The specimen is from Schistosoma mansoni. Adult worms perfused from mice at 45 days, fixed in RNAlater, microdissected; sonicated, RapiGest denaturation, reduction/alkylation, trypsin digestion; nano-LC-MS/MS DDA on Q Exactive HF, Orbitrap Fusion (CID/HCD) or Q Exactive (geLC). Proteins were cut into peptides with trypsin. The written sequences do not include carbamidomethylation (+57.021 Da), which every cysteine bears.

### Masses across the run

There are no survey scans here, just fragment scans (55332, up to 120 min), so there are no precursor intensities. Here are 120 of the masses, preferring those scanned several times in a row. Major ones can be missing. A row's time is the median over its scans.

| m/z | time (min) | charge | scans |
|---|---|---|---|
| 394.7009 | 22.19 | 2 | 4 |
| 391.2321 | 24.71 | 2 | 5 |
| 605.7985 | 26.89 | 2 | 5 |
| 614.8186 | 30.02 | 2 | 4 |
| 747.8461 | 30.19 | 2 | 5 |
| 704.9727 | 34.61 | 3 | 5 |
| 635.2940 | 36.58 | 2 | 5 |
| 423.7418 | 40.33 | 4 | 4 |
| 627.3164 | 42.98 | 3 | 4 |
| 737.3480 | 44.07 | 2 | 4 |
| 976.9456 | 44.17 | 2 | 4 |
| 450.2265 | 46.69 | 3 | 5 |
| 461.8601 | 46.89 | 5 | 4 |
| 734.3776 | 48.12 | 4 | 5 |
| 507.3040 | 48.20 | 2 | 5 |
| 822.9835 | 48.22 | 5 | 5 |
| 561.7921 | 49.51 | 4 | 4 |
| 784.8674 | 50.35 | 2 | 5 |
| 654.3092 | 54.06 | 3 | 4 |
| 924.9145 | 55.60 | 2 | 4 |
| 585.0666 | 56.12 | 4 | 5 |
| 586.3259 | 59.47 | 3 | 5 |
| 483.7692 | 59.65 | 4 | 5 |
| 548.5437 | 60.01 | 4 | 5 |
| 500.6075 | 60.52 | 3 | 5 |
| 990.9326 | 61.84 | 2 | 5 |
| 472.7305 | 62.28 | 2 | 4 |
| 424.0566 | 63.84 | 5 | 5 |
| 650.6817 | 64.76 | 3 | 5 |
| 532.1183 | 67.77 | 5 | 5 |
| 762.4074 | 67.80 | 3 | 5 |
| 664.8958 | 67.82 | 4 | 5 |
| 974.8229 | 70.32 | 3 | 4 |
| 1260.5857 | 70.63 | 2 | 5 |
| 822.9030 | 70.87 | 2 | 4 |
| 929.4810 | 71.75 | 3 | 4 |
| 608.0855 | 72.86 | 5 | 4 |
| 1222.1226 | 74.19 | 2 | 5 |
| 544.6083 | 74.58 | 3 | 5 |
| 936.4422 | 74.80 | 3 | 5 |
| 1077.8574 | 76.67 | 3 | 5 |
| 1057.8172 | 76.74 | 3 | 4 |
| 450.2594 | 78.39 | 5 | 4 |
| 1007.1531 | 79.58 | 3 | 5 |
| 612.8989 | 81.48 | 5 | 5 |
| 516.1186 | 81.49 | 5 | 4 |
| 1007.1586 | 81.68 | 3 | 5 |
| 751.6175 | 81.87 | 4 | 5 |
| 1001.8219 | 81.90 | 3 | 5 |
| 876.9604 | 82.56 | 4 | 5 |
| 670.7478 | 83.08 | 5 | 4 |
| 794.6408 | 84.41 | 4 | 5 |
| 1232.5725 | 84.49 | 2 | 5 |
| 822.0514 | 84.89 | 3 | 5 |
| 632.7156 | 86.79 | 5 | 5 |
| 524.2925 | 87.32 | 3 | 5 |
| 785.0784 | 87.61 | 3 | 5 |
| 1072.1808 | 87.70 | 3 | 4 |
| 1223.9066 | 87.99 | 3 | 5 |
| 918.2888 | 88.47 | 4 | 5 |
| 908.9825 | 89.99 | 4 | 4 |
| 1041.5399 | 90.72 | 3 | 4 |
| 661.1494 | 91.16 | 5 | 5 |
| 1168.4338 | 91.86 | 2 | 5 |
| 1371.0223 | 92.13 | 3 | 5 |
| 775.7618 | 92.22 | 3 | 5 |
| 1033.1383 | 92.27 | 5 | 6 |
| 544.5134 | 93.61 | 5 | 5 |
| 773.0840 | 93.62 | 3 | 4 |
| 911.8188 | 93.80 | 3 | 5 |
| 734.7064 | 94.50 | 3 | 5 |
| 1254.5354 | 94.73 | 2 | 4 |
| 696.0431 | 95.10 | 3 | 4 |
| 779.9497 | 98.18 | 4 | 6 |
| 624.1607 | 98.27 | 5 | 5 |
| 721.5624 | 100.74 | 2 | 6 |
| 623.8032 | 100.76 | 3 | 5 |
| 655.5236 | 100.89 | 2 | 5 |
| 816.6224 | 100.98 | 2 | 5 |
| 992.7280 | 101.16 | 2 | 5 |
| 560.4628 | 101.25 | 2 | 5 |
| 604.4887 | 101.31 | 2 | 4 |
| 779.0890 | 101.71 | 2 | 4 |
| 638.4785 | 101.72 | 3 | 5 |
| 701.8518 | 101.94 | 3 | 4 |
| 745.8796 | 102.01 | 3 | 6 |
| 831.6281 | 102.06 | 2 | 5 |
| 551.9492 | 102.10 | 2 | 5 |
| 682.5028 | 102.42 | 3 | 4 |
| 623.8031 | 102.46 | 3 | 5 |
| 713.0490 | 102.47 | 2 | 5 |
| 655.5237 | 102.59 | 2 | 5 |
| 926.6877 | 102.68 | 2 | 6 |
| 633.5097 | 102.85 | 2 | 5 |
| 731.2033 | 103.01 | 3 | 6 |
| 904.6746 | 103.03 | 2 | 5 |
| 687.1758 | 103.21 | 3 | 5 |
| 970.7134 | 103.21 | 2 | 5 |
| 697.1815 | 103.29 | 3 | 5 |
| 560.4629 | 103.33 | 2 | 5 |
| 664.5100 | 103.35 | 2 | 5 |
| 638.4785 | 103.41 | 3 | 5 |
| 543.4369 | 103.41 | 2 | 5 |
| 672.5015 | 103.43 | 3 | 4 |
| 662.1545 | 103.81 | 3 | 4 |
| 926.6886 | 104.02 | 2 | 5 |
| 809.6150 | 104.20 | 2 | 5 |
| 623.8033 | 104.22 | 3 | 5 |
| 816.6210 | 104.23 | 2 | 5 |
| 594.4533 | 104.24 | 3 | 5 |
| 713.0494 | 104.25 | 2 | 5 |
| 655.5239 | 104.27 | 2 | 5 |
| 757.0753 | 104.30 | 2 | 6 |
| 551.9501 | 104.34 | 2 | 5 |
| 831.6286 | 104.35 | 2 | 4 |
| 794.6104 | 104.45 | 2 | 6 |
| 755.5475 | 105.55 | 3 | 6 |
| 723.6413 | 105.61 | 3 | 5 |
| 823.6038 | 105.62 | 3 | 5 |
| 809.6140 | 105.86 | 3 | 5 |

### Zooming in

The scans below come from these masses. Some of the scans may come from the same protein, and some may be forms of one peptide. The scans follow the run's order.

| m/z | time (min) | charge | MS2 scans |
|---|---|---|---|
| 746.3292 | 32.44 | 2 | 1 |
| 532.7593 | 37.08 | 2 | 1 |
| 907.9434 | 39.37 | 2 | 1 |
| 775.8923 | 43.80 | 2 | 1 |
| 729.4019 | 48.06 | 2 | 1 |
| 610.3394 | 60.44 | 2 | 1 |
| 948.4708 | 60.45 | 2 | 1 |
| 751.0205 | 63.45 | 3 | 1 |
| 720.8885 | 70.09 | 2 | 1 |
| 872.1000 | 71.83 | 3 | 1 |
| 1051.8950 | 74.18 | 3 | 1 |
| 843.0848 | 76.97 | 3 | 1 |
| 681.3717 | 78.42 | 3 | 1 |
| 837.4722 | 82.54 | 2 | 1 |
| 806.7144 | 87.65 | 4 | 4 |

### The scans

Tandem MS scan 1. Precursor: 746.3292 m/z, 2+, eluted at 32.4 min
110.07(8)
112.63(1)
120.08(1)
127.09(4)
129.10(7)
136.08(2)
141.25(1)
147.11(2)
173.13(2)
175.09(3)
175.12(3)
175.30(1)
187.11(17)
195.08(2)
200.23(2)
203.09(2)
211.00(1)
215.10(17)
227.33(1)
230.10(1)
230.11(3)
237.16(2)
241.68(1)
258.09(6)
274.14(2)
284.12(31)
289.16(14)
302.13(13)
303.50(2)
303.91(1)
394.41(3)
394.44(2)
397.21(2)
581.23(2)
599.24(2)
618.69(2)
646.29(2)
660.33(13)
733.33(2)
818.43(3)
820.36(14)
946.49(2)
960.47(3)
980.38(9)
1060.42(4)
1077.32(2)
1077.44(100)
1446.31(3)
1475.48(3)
Possible sequences:
1) DVSLPCSSQNDNR	high, 99%
Protein: C2H2-type domain-containing protein (A0A3Q0KD05)
Matched peaks:
m/z 1077.44: y9
m/z 284.12: b3-H2O
m/z 187.11: a2
m/z 215.10: b2
m/z 289.16: y2
m/z 820.36: y7
m/z 302.13: b3
m/z 980.38: y8
m/z 258.09: PC internal
m/z 1060.42: y9-NH3
m/z 175.12: y1
m/z 733.33: y6
m/z 397.21: b4-H2O
m/z 274.14: a3
m/z 646.29: y5
m/z 230.10: PC-CO internal

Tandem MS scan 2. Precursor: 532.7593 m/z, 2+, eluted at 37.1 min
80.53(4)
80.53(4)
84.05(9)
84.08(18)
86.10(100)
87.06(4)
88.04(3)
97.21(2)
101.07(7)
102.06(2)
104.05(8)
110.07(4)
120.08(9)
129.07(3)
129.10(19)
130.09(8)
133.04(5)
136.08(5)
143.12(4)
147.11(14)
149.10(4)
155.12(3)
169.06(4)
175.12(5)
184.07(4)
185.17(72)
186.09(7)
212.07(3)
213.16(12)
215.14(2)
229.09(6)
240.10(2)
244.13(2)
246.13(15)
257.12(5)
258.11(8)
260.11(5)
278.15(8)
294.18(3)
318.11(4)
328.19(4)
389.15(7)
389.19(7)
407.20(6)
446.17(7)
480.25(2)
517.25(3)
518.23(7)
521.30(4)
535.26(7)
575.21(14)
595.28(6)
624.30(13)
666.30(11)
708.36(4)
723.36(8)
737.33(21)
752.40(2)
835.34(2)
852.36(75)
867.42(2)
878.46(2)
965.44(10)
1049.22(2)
Possible sequences:
1) VIDAMQEMK	high, 99%
Protein: cAMP-dependent protein kinase type II regulatory subunit (A0A3Q0KLT7)
Matched peaks:
m/z 86.10: immonium L/I
m/z 852.36: y7
m/z 185.17: a2
m/z 737.33: y6
m/z 129.10: y1-H2O
m/z 84.08: immonium K-NH3
m/z 147.11: y1
m/z 213.16: b2
m/z 666.30: y5
m/z 965.44: y8
m/z 84.05: immonium E-H2O
m/z 278.15: y2
m/z 258.11: QE internal
m/z 130.09: y1-NH3
m/z 104.05: immonium M
m/z 389.19: y3-H2O
m/z 535.26: y4
m/z 389.15: MQE internal
m/z 518.23: y4-NH3
m/z 446.17: DAMQ internal
m/z 101.07: immonium Q
m/z 407.20: y3
m/z 260.11: MQ internal
m/z 318.11: DAM internal
m/z 328.19: b3
m/z 88.04: immonium D
m/z 517.25: y4-H2O
m/z 102.06: immonium E
m/z 835.34: y7-NH3
m/z 240.10: QE-H2O internal

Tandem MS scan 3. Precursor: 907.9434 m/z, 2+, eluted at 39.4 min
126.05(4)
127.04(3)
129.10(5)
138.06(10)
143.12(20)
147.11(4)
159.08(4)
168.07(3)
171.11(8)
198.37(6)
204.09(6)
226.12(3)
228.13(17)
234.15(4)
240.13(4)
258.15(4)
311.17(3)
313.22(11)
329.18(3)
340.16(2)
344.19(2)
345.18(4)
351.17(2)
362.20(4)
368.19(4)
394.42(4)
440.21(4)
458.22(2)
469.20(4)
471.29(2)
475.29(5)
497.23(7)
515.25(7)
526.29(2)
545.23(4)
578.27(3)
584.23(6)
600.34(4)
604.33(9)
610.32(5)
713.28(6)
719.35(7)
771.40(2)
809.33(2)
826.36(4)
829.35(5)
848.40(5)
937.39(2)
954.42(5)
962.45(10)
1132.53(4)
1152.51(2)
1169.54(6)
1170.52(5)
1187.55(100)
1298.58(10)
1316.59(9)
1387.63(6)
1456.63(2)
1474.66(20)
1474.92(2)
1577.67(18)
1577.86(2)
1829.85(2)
Possible sequences:
1) GIGISAEPQNEDEIQSK	high, 99%
Protein: cGMP-dependent protein kinase (A0A3Q0KI04)
Matched peaks:
m/z 1187.55: y10
m/z 1474.66: y13
m/z 143.12: a2
m/z 228.13: b3
m/z 1298.58: y11-H2O
m/z 962.45: y8
m/z 604.33: y5
m/z 1316.59: y11
m/z 171.11: b2
m/z 719.35: y6
m/z 584.23: PQNED internal
m/z 713.28: PQNEDE internal
m/z 1387.63: y12
m/z 1169.54: y10-H2O
m/z 475.29: y4
m/z 610.32: b7-H2O
m/z 1170.52: y10-NH3
m/z 129.10: y1-H2O
m/z 848.40: y7
m/z 362.20: y3
m/z 258.15: GIS internal
m/z 345.18: y3-NH3
m/z 147.11: y1
m/z 234.15: y2
m/z 469.20: EPQN internal
m/z 159.08: SA internal
m/z 240.13: GIS-H2O internal
m/z 226.12: PQ internal
m/z 311.17: IQS-H2O internal
m/z 329.18: IQS internal
m/z 458.22: EIQS internal
m/z 340.16: PQN internal
m/z 344.19: y3-H2O

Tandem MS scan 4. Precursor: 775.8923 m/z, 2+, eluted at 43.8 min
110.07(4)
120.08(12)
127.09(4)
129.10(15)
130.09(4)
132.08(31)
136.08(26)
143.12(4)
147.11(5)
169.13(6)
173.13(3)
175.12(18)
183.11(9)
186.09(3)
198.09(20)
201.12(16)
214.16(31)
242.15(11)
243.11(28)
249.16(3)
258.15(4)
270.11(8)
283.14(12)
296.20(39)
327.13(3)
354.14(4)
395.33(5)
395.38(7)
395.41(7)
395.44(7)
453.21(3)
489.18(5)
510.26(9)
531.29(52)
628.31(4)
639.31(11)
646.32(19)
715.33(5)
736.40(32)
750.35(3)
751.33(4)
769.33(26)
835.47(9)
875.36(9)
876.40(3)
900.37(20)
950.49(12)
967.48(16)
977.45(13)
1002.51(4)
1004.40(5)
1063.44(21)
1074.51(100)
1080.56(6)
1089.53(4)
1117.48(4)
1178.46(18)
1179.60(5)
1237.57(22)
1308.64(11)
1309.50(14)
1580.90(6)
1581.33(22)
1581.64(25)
Possible sequences:
1) VTIYPTTEN[Deamidated]GAIDR	high, 99%
Protein: cGMP-dependent protein kinase (A0A3Q0KI04)
Matched peaks:
m/z 1074.51: y10
m/z 531.29: y5
m/z 296.20: b3-H2O
m/z 136.08: immonium Y
m/z 1237.57: y11
m/z 646.32: y6
m/z 175.12: y1
m/z 201.12: b2
m/z 977.45: y9
m/z 242.15: GAI internal
m/z 183.11: b2-H2O
m/z 628.31: y6-H2O
m/z 876.40: y8
m/z 173.13: a2

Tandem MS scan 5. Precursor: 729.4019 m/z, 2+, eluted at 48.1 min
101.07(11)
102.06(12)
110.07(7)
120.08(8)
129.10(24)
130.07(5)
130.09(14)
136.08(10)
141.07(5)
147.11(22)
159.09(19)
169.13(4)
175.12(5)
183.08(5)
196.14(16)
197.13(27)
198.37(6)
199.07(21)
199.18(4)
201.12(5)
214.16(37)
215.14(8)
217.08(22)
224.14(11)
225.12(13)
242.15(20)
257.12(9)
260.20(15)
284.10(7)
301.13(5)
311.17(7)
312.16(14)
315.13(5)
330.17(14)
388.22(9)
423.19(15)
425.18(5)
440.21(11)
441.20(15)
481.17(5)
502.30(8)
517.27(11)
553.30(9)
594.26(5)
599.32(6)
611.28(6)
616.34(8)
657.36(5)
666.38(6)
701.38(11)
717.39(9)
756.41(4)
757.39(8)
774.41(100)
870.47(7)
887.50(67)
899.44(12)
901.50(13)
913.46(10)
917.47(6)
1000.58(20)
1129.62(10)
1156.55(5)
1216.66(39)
Possible sequences:
1) QLSELLGTNNQLK	high, 99%
Protein: cAMP-dependent protein kinase type II regulatory subunit (A0A3Q0KLT7)
Matched peaks:
m/z 774.41: y7
m/z 887.50: y8
m/z 1216.66: y11
m/z 214.16: a2
m/z 129.10: y1-H2O
m/z 147.11: y1
m/z 217.08: SE internal
m/z 199.07: SE-H2O internal
m/z 1000.58: y9
m/z 242.15: b2
m/z 260.20: y2
m/z 441.20: b4-NH3
m/z 312.16: b3-NH3
m/z 130.09: y1-NH3
m/z 330.17: LSE internal
m/z 225.12: b2-NH3
m/z 102.06: immonium E
m/z 101.07: a1
m/z 440.21: b4-H2O
m/z 224.14: b2-H2O
m/z 1129.62: y10
m/z 553.30: b5-H2O
m/z 717.39: y6
m/z 616.34: y5
m/z 757.39: y7-NH3
m/z 502.30: y4
m/z 311.17: b3-H2O
m/z 870.47: y8-NH3
m/z 666.38: b6-H2O
m/z 599.32: y5-NH3
m/z 201.12: LS internal
m/z 756.41: y7-H2O
Probable second peptide in the scan: EAGAGGLSIAIEGPSK, 2+, precursor 728.89. Ions: y4 388.22, y5 517.27, y7 701.38, y9 901.50

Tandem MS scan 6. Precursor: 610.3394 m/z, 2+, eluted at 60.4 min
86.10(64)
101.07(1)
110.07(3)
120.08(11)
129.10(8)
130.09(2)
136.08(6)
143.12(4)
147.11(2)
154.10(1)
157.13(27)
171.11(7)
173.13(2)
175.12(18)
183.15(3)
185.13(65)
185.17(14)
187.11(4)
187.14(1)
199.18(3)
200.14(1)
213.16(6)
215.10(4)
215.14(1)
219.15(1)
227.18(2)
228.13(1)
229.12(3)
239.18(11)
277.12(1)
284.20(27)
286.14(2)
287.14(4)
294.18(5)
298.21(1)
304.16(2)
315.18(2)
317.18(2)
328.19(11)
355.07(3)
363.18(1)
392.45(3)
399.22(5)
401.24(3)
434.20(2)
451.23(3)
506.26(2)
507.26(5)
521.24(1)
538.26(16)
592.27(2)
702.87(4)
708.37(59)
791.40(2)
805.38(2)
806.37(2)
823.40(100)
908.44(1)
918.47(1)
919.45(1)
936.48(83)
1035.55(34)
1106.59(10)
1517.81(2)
Possible sequences:
1) LAVLDVASFER	high, 99%
Protein: cAMP-dependent protein kinase type II regulatory subunit (A0A3Q0KLT7)
Matched peaks:
m/z 823.40: y7
m/z 936.48: y8
m/z 185.13: b2
m/z 86.10: immonium L/I
m/z 708.37: y6
m/z 1035.55: y9
m/z 157.13: a2
m/z 284.20: b3
m/z 175.12: y1
m/z 538.26: y4
m/z 185.17: VL-CO internal
m/z 120.08: immonium F
m/z 328.19: VLD internal
m/z 1106.59: y10
m/z 171.11: AV internal
m/z 213.16: VL internal
m/z 399.22: AVLD internal
m/z 287.14: y2-NH3
m/z 143.12: AV-CO internal
m/z 187.11: DV-CO internal
m/z 215.10: DV internal
m/z 451.23: y3
m/z 229.12: LD internal
m/z 304.16: y2
m/z 806.37: y7-NH3
m/z 434.20: y3-NH3
m/z 286.14: DVA internal
m/z 592.27: y5-NH3
m/z 805.38: y7-H2O
m/z 277.12: FE internal
m/z 521.24: y4-NH3
m/z 918.47: y8-H2O
m/z 919.45: y8-NH3

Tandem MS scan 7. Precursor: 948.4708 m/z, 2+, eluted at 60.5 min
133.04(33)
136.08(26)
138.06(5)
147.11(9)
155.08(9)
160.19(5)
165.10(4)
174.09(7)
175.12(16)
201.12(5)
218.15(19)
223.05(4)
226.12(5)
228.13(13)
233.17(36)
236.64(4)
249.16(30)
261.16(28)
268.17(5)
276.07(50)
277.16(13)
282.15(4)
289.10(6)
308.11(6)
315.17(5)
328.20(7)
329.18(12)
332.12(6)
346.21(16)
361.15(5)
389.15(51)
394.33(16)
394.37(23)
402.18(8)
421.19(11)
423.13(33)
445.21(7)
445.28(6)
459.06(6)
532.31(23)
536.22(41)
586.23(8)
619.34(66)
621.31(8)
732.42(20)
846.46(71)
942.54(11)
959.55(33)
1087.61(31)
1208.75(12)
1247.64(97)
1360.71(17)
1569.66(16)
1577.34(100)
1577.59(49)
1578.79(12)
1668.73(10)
Possible sequences:
1) LFCDICQINLSSVQAK	high, 99%
Protein: C2H2-type domain-containing protein (A0A3Q0KD05)
Matched peaks:
m/z 1247.64: y11
m/z 846.46: y8
m/z 619.34: y6
m/z 389.15: CDI internal
m/z 276.07: CD internal
m/z 536.22: b4
m/z 233.17: a2
m/z 423.13: FCD internal
m/z 133.04: immonium C(cam)
m/z 959.55: y9
m/z 1087.61: y10
m/z 261.16: b2
m/z 532.31: y5
m/z 732.42: y7
m/z 218.15: y2
m/z 1360.71: y12
m/z 346.21: y3
m/z 228.13: IN internal
m/z 329.18: y3-NH3
m/z 942.54: y9-NH3
m/z 421.19: b3
m/z 147.11: y1
m/z 402.18: ICQ internal
m/z 328.20: y3-H2O
m/z 445.28: y4
m/z 308.11: FC internal
m/z 289.10: CQ internal
m/z 315.17: NLS internal
m/z 201.12: y2-NH3

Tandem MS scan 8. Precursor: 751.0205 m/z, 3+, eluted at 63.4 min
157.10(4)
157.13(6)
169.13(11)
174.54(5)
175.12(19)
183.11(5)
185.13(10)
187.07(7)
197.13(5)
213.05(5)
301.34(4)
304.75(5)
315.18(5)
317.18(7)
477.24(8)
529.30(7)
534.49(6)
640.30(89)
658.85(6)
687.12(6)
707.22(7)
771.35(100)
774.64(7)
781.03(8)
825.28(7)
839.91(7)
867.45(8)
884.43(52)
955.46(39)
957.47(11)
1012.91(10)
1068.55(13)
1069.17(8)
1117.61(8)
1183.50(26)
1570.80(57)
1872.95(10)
Possible sequences:
1) VGSYNGQGSFGELALMYNTSR	fairly high, 90%
Protein: cAMP-dependent protein kinase type II regulatory subunit (A0A3Q0KLT7)
Matched peaks:
m/z 771.35: y6
m/z 640.30: y5
m/z 884.43: y7
m/z 955.46: y8
m/z 1183.50: b12
m/z 175.12: y1
m/z 1068.55: y9
m/z 185.13: LA internal
m/z 477.24: y4
m/z 187.07: GE internal
m/z 157.13: LA-CO internal
m/z 157.10: b2

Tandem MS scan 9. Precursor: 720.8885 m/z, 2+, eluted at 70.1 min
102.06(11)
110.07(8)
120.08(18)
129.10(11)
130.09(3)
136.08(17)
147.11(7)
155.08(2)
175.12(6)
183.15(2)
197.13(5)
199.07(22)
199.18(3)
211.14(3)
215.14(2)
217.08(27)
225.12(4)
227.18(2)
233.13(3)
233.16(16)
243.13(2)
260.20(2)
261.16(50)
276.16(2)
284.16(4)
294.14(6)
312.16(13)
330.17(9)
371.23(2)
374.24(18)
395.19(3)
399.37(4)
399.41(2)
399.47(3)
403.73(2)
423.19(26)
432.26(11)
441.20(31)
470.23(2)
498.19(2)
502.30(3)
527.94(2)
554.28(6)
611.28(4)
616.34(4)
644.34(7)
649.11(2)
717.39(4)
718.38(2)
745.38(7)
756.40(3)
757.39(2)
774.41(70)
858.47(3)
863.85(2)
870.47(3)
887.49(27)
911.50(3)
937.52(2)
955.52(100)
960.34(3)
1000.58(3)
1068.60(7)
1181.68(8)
Against scan 5, this peptide measures about 17.03 Da lighter. Recurring here: scan 5's y1, y2, y4, y5, y6, y7, y8 and y9. Moved by the same mass: scan 5's b2 to 225.12.
Possible sequences:
1) [Gln->pyro-Glu]-QLSELLGTNNQLK	high, 99%
Protein: cAMP-dependent protein kinase type II regulatory subunit (A0A3Q0KLT7)
Matched peaks:
m/z 774.41: y7
m/z 441.20: b4
m/z 887.49: y8
m/z 423.19: b4-H2O
m/z 312.16: b3
m/z 102.06: immonium E
m/z 129.10: y1-H2O
m/z 330.17: LSE internal
m/z 147.11: y1
m/z 554.28: b5
m/z 294.14: b3-H2O
m/z 197.13: a2
m/z 616.34: y5
m/z 225.12: b2
m/z 717.39: y6
m/z 284.16: a3
m/z 1000.58: y9
m/z 756.40: y7-H2O
m/z 870.47: y8-NH3
m/z 502.30: y4
m/z 130.09: y1-NH3
m/z 757.39: y7-NH3
m/z 371.23: y3-NH3
m/z 260.20: y2
Probable second peptide in the scan: IFLLPITPDSVAR, 2+, precursor 721.42. Ions: y1 175.12, b2 261.16, b3 374.24, y4 432.26, y6 644.34, y7 745.38, y8 858.47, y9 955.52, y10 1068.60, y11 1181.68

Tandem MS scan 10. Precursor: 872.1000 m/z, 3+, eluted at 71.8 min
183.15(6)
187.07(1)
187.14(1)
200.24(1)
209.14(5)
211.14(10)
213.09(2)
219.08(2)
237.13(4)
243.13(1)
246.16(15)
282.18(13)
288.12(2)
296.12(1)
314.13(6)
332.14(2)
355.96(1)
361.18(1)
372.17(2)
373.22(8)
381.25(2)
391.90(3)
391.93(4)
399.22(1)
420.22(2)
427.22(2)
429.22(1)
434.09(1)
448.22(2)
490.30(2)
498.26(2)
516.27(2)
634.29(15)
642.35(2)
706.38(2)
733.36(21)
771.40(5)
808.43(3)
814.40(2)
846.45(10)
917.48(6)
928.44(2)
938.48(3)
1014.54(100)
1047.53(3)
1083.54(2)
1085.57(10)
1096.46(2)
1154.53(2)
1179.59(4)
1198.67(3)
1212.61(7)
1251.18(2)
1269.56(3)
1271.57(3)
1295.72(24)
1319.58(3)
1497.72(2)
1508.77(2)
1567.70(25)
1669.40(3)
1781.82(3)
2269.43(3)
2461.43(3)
Possible sequences:
1) ETTIAWNSETGEPLAPAIVWSDAR	high, 99%
Protein: Probable glycerol kinase (A0A5K4EP71)
Matched peaks:
m/z 1014.54: y9
m/z 1295.72: y12
m/z 733.36: y6
m/z 246.16: y2
m/z 634.29: y5
m/z 282.18: PLA internal
m/z 846.45: y7
m/z 1085.57: y10
m/z 211.14: PL internal
m/z 314.13: b3-H2O
m/z 917.48: y8
m/z 1319.58: b12
m/z 1198.67: y11
m/z 498.26: b5-H2O
m/z 427.22: b4-H2O
m/z 213.09: b2-H2O
m/z 381.25: PAIV internal
m/z 288.12: ETG internal
m/z 332.14: b3
m/z 516.27: b5
m/z 372.17: AWN internal
m/z 448.22: y4
m/z 361.18: y3
m/z 187.07: GE internal

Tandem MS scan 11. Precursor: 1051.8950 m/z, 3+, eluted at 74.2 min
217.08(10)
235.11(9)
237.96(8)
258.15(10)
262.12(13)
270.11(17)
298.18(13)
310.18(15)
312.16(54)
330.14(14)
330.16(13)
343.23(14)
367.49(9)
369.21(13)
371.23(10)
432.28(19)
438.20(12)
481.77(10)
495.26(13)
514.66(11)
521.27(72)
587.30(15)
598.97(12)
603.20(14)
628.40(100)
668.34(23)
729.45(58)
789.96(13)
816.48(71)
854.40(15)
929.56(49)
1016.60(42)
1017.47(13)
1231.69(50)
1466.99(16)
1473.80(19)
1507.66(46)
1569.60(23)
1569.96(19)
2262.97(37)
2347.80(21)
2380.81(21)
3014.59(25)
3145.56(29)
Possible sequences:
1) ISELSGLLDKYQSVFNQSQSLSTPVTAIK	fairly high, 90%
Protein: cGMP-dependent protein kinase (A0A3Q0KI04)
Matched peaks:
m/z 628.40: y6
m/z 816.48: y8
m/z 729.45: y7
m/z 312.16: b3-H2O
m/z 1231.69: y12
m/z 929.56: y9
m/z 1016.60: y10
m/z 432.28: y4
m/z 1473.80: y14
m/z 587.30: b6
m/z 330.14: NQS internal
m/z 369.21: PVTA internal
m/z 298.18: TPV internal
m/z 330.16: b3
m/z 371.23: LSGL internal
m/z 258.15: LSG internal
m/z 217.08: SE internal

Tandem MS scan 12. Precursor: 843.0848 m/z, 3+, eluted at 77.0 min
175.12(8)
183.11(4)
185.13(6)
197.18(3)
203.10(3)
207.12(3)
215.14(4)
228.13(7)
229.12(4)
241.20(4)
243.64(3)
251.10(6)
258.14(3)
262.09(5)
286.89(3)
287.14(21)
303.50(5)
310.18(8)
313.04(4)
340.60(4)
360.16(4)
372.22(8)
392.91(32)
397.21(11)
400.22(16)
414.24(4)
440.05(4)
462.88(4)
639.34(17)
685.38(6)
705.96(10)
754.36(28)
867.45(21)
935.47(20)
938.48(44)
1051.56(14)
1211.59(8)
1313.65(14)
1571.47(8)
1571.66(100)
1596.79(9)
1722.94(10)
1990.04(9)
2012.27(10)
Possible sequences:
1) TANIIATEDEGVTCLALDLESYK as its M+1 isotope	high, 99%
Protein: cGMP-dependent protein kinase (A0A3Q0KI04)
Matched peaks:
m/z 938.48: y8
m/z 754.36: y6
m/z 287.14: b3
m/z 867.45: y7
m/z 639.34: y5
m/z 400.22: b4
m/z 1051.56: y9
m/z 397.21: y3
m/z 1211.59: y10
m/z 310.18: y2
m/z 372.22: a4
m/z 685.38: b7
m/z 258.14: GVT internal

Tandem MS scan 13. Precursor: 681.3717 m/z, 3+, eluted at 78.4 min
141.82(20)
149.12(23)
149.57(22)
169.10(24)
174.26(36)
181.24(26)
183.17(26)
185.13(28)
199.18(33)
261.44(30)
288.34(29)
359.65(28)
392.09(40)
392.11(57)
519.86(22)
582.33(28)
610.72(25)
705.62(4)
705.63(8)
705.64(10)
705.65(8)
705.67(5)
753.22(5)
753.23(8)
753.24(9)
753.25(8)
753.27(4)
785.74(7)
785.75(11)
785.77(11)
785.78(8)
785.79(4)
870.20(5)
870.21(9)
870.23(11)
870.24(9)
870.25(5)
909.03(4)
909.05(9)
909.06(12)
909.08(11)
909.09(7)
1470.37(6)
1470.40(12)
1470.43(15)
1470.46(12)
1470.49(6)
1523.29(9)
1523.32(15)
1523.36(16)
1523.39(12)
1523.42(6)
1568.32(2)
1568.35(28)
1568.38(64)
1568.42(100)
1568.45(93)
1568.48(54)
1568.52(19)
Possible sequences: unknown

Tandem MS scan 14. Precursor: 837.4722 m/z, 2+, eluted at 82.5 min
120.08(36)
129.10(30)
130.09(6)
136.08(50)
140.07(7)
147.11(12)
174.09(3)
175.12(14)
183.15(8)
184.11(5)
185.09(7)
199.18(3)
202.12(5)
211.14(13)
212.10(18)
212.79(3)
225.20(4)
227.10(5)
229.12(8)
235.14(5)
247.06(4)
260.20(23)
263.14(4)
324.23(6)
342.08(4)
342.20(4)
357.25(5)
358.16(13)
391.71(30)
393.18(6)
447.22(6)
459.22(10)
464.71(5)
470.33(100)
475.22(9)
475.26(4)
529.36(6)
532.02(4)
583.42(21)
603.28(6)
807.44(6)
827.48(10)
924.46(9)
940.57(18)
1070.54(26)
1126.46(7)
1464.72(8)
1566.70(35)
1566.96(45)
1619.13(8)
Possible sequences:
1) QTYVELLEDIPLLK	high, 99%
Protein: cAMP-dependent protein kinase type II regulatory subunit (A0A3Q0KLT7)
Matched peaks:
m/z 470.33: y4
m/z 136.08: immonium Y
m/z 129.10: y1-H2O
m/z 260.20: y2
m/z 583.42: y5
m/z 940.57: y8
m/z 212.10: b2-H2O
m/z 358.16: LED internal
m/z 211.14: IP internal
m/z 147.11: y1
m/z 827.48: y7
m/z 475.22: b4-NH3
m/z 183.15: IP-CO internal
m/z 229.12: VE internal
m/z 603.28: b5-H2O
m/z 324.23: IPL internal
m/z 393.18: b3
m/z 130.09: y1-NH3
m/z 202.12: a2
m/z 235.14: YV-CO internal
m/z 263.14: YV internal
m/z 342.20: VEL internal

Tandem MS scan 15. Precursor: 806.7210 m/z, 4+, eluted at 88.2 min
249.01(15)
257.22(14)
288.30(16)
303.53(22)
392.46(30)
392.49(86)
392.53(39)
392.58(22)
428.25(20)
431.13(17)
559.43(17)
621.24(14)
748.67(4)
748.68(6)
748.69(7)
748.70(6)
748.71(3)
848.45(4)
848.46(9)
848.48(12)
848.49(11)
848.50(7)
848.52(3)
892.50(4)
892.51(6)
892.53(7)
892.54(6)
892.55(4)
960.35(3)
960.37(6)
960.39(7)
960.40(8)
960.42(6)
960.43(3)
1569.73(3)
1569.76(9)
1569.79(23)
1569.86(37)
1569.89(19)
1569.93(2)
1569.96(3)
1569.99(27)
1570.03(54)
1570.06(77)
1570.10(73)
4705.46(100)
Possible sequences: unassigned

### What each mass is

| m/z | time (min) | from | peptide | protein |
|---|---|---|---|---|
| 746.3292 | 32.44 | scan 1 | DVSLPCSSQNDNR | C2H2-type domain-containing protein (A0A3Q0KD05) |
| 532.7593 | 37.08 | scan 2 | VIDAMQEMK | cAMP-dependent protein kinase type II regulatory subunit (A0A3Q0KLT7) |
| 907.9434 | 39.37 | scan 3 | GIGISAEPQNEDEIQSK | cGMP-dependent protein kinase (A0A3Q0KI04) |
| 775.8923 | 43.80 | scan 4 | VTIYPTTEN[Deamidated]GAIDR | cGMP-dependent protein kinase (A0A3Q0KI04) |
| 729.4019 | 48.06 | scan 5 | QLSELLGTNNQLK | cAMP-dependent protein kinase type II regulatory subunit (A0A3Q0KLT7) |
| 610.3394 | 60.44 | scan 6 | LAVLDVASFER | cAMP-dependent protein kinase type II regulatory subunit (A0A3Q0KLT7) |
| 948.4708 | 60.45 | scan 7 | LFCDICQINLSSVQAK | C2H2-type domain-containing protein (A0A3Q0KD05) |
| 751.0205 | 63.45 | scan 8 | VGSYNGQGSFGELALMYNTSR | cAMP-dependent protein kinase type II regulatory subunit (A0A3Q0KLT7) |
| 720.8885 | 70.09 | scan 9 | [Gln->pyro-Glu]-QLSELLGTNNQLK | cAMP-dependent protein kinase type II regulatory subunit (A0A3Q0KLT7) |
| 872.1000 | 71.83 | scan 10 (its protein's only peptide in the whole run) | ETTIAWNSETGEPLAPAIVWSDAR | Probable glycerol kinase (A0A5K4EP71) (rests on one peptide) |
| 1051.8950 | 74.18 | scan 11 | ISELSGLLDKYQSVFNQSQSLSTPVTAIK | cGMP-dependent protein kinase (A0A3Q0KI04) |
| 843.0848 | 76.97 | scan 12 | TANIIATEDEGVTCLALDLESYK as its M+1 isotope | cGMP-dependent protein kinase (A0A3Q0KI04) |
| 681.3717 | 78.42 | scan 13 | unassigned | - |
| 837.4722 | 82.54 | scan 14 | QTYVELLEDIPLLK | cAMP-dependent protein kinase type II regulatory subunit (A0A3Q0KLT7) |
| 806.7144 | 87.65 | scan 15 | unassigned | - |

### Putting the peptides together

- Scans 1 and 7: 2 peptides of C2H2-type domain-containing protein (A0A3Q0KD05). These scans cover residues 44-56 and 118-133 of its 292 residues.
- Scans 2, 5, 6, 8, 9 and 14: 5 peptides of cAMP-dependent protein kinase type II regulatory subunit (A0A3Q0KLT7). These scans cover residues 110-118, 161-181, 214-227, 315-325 and 344-356 of its 363 residues.
- Scans 3, 4, 11 and 12: 4 peptides of cGMP-dependent protein kinase (A0A3Q0KI04). These scans cover residues 30-58, 99-115, 304-317 and 345-367 of its 715 residues.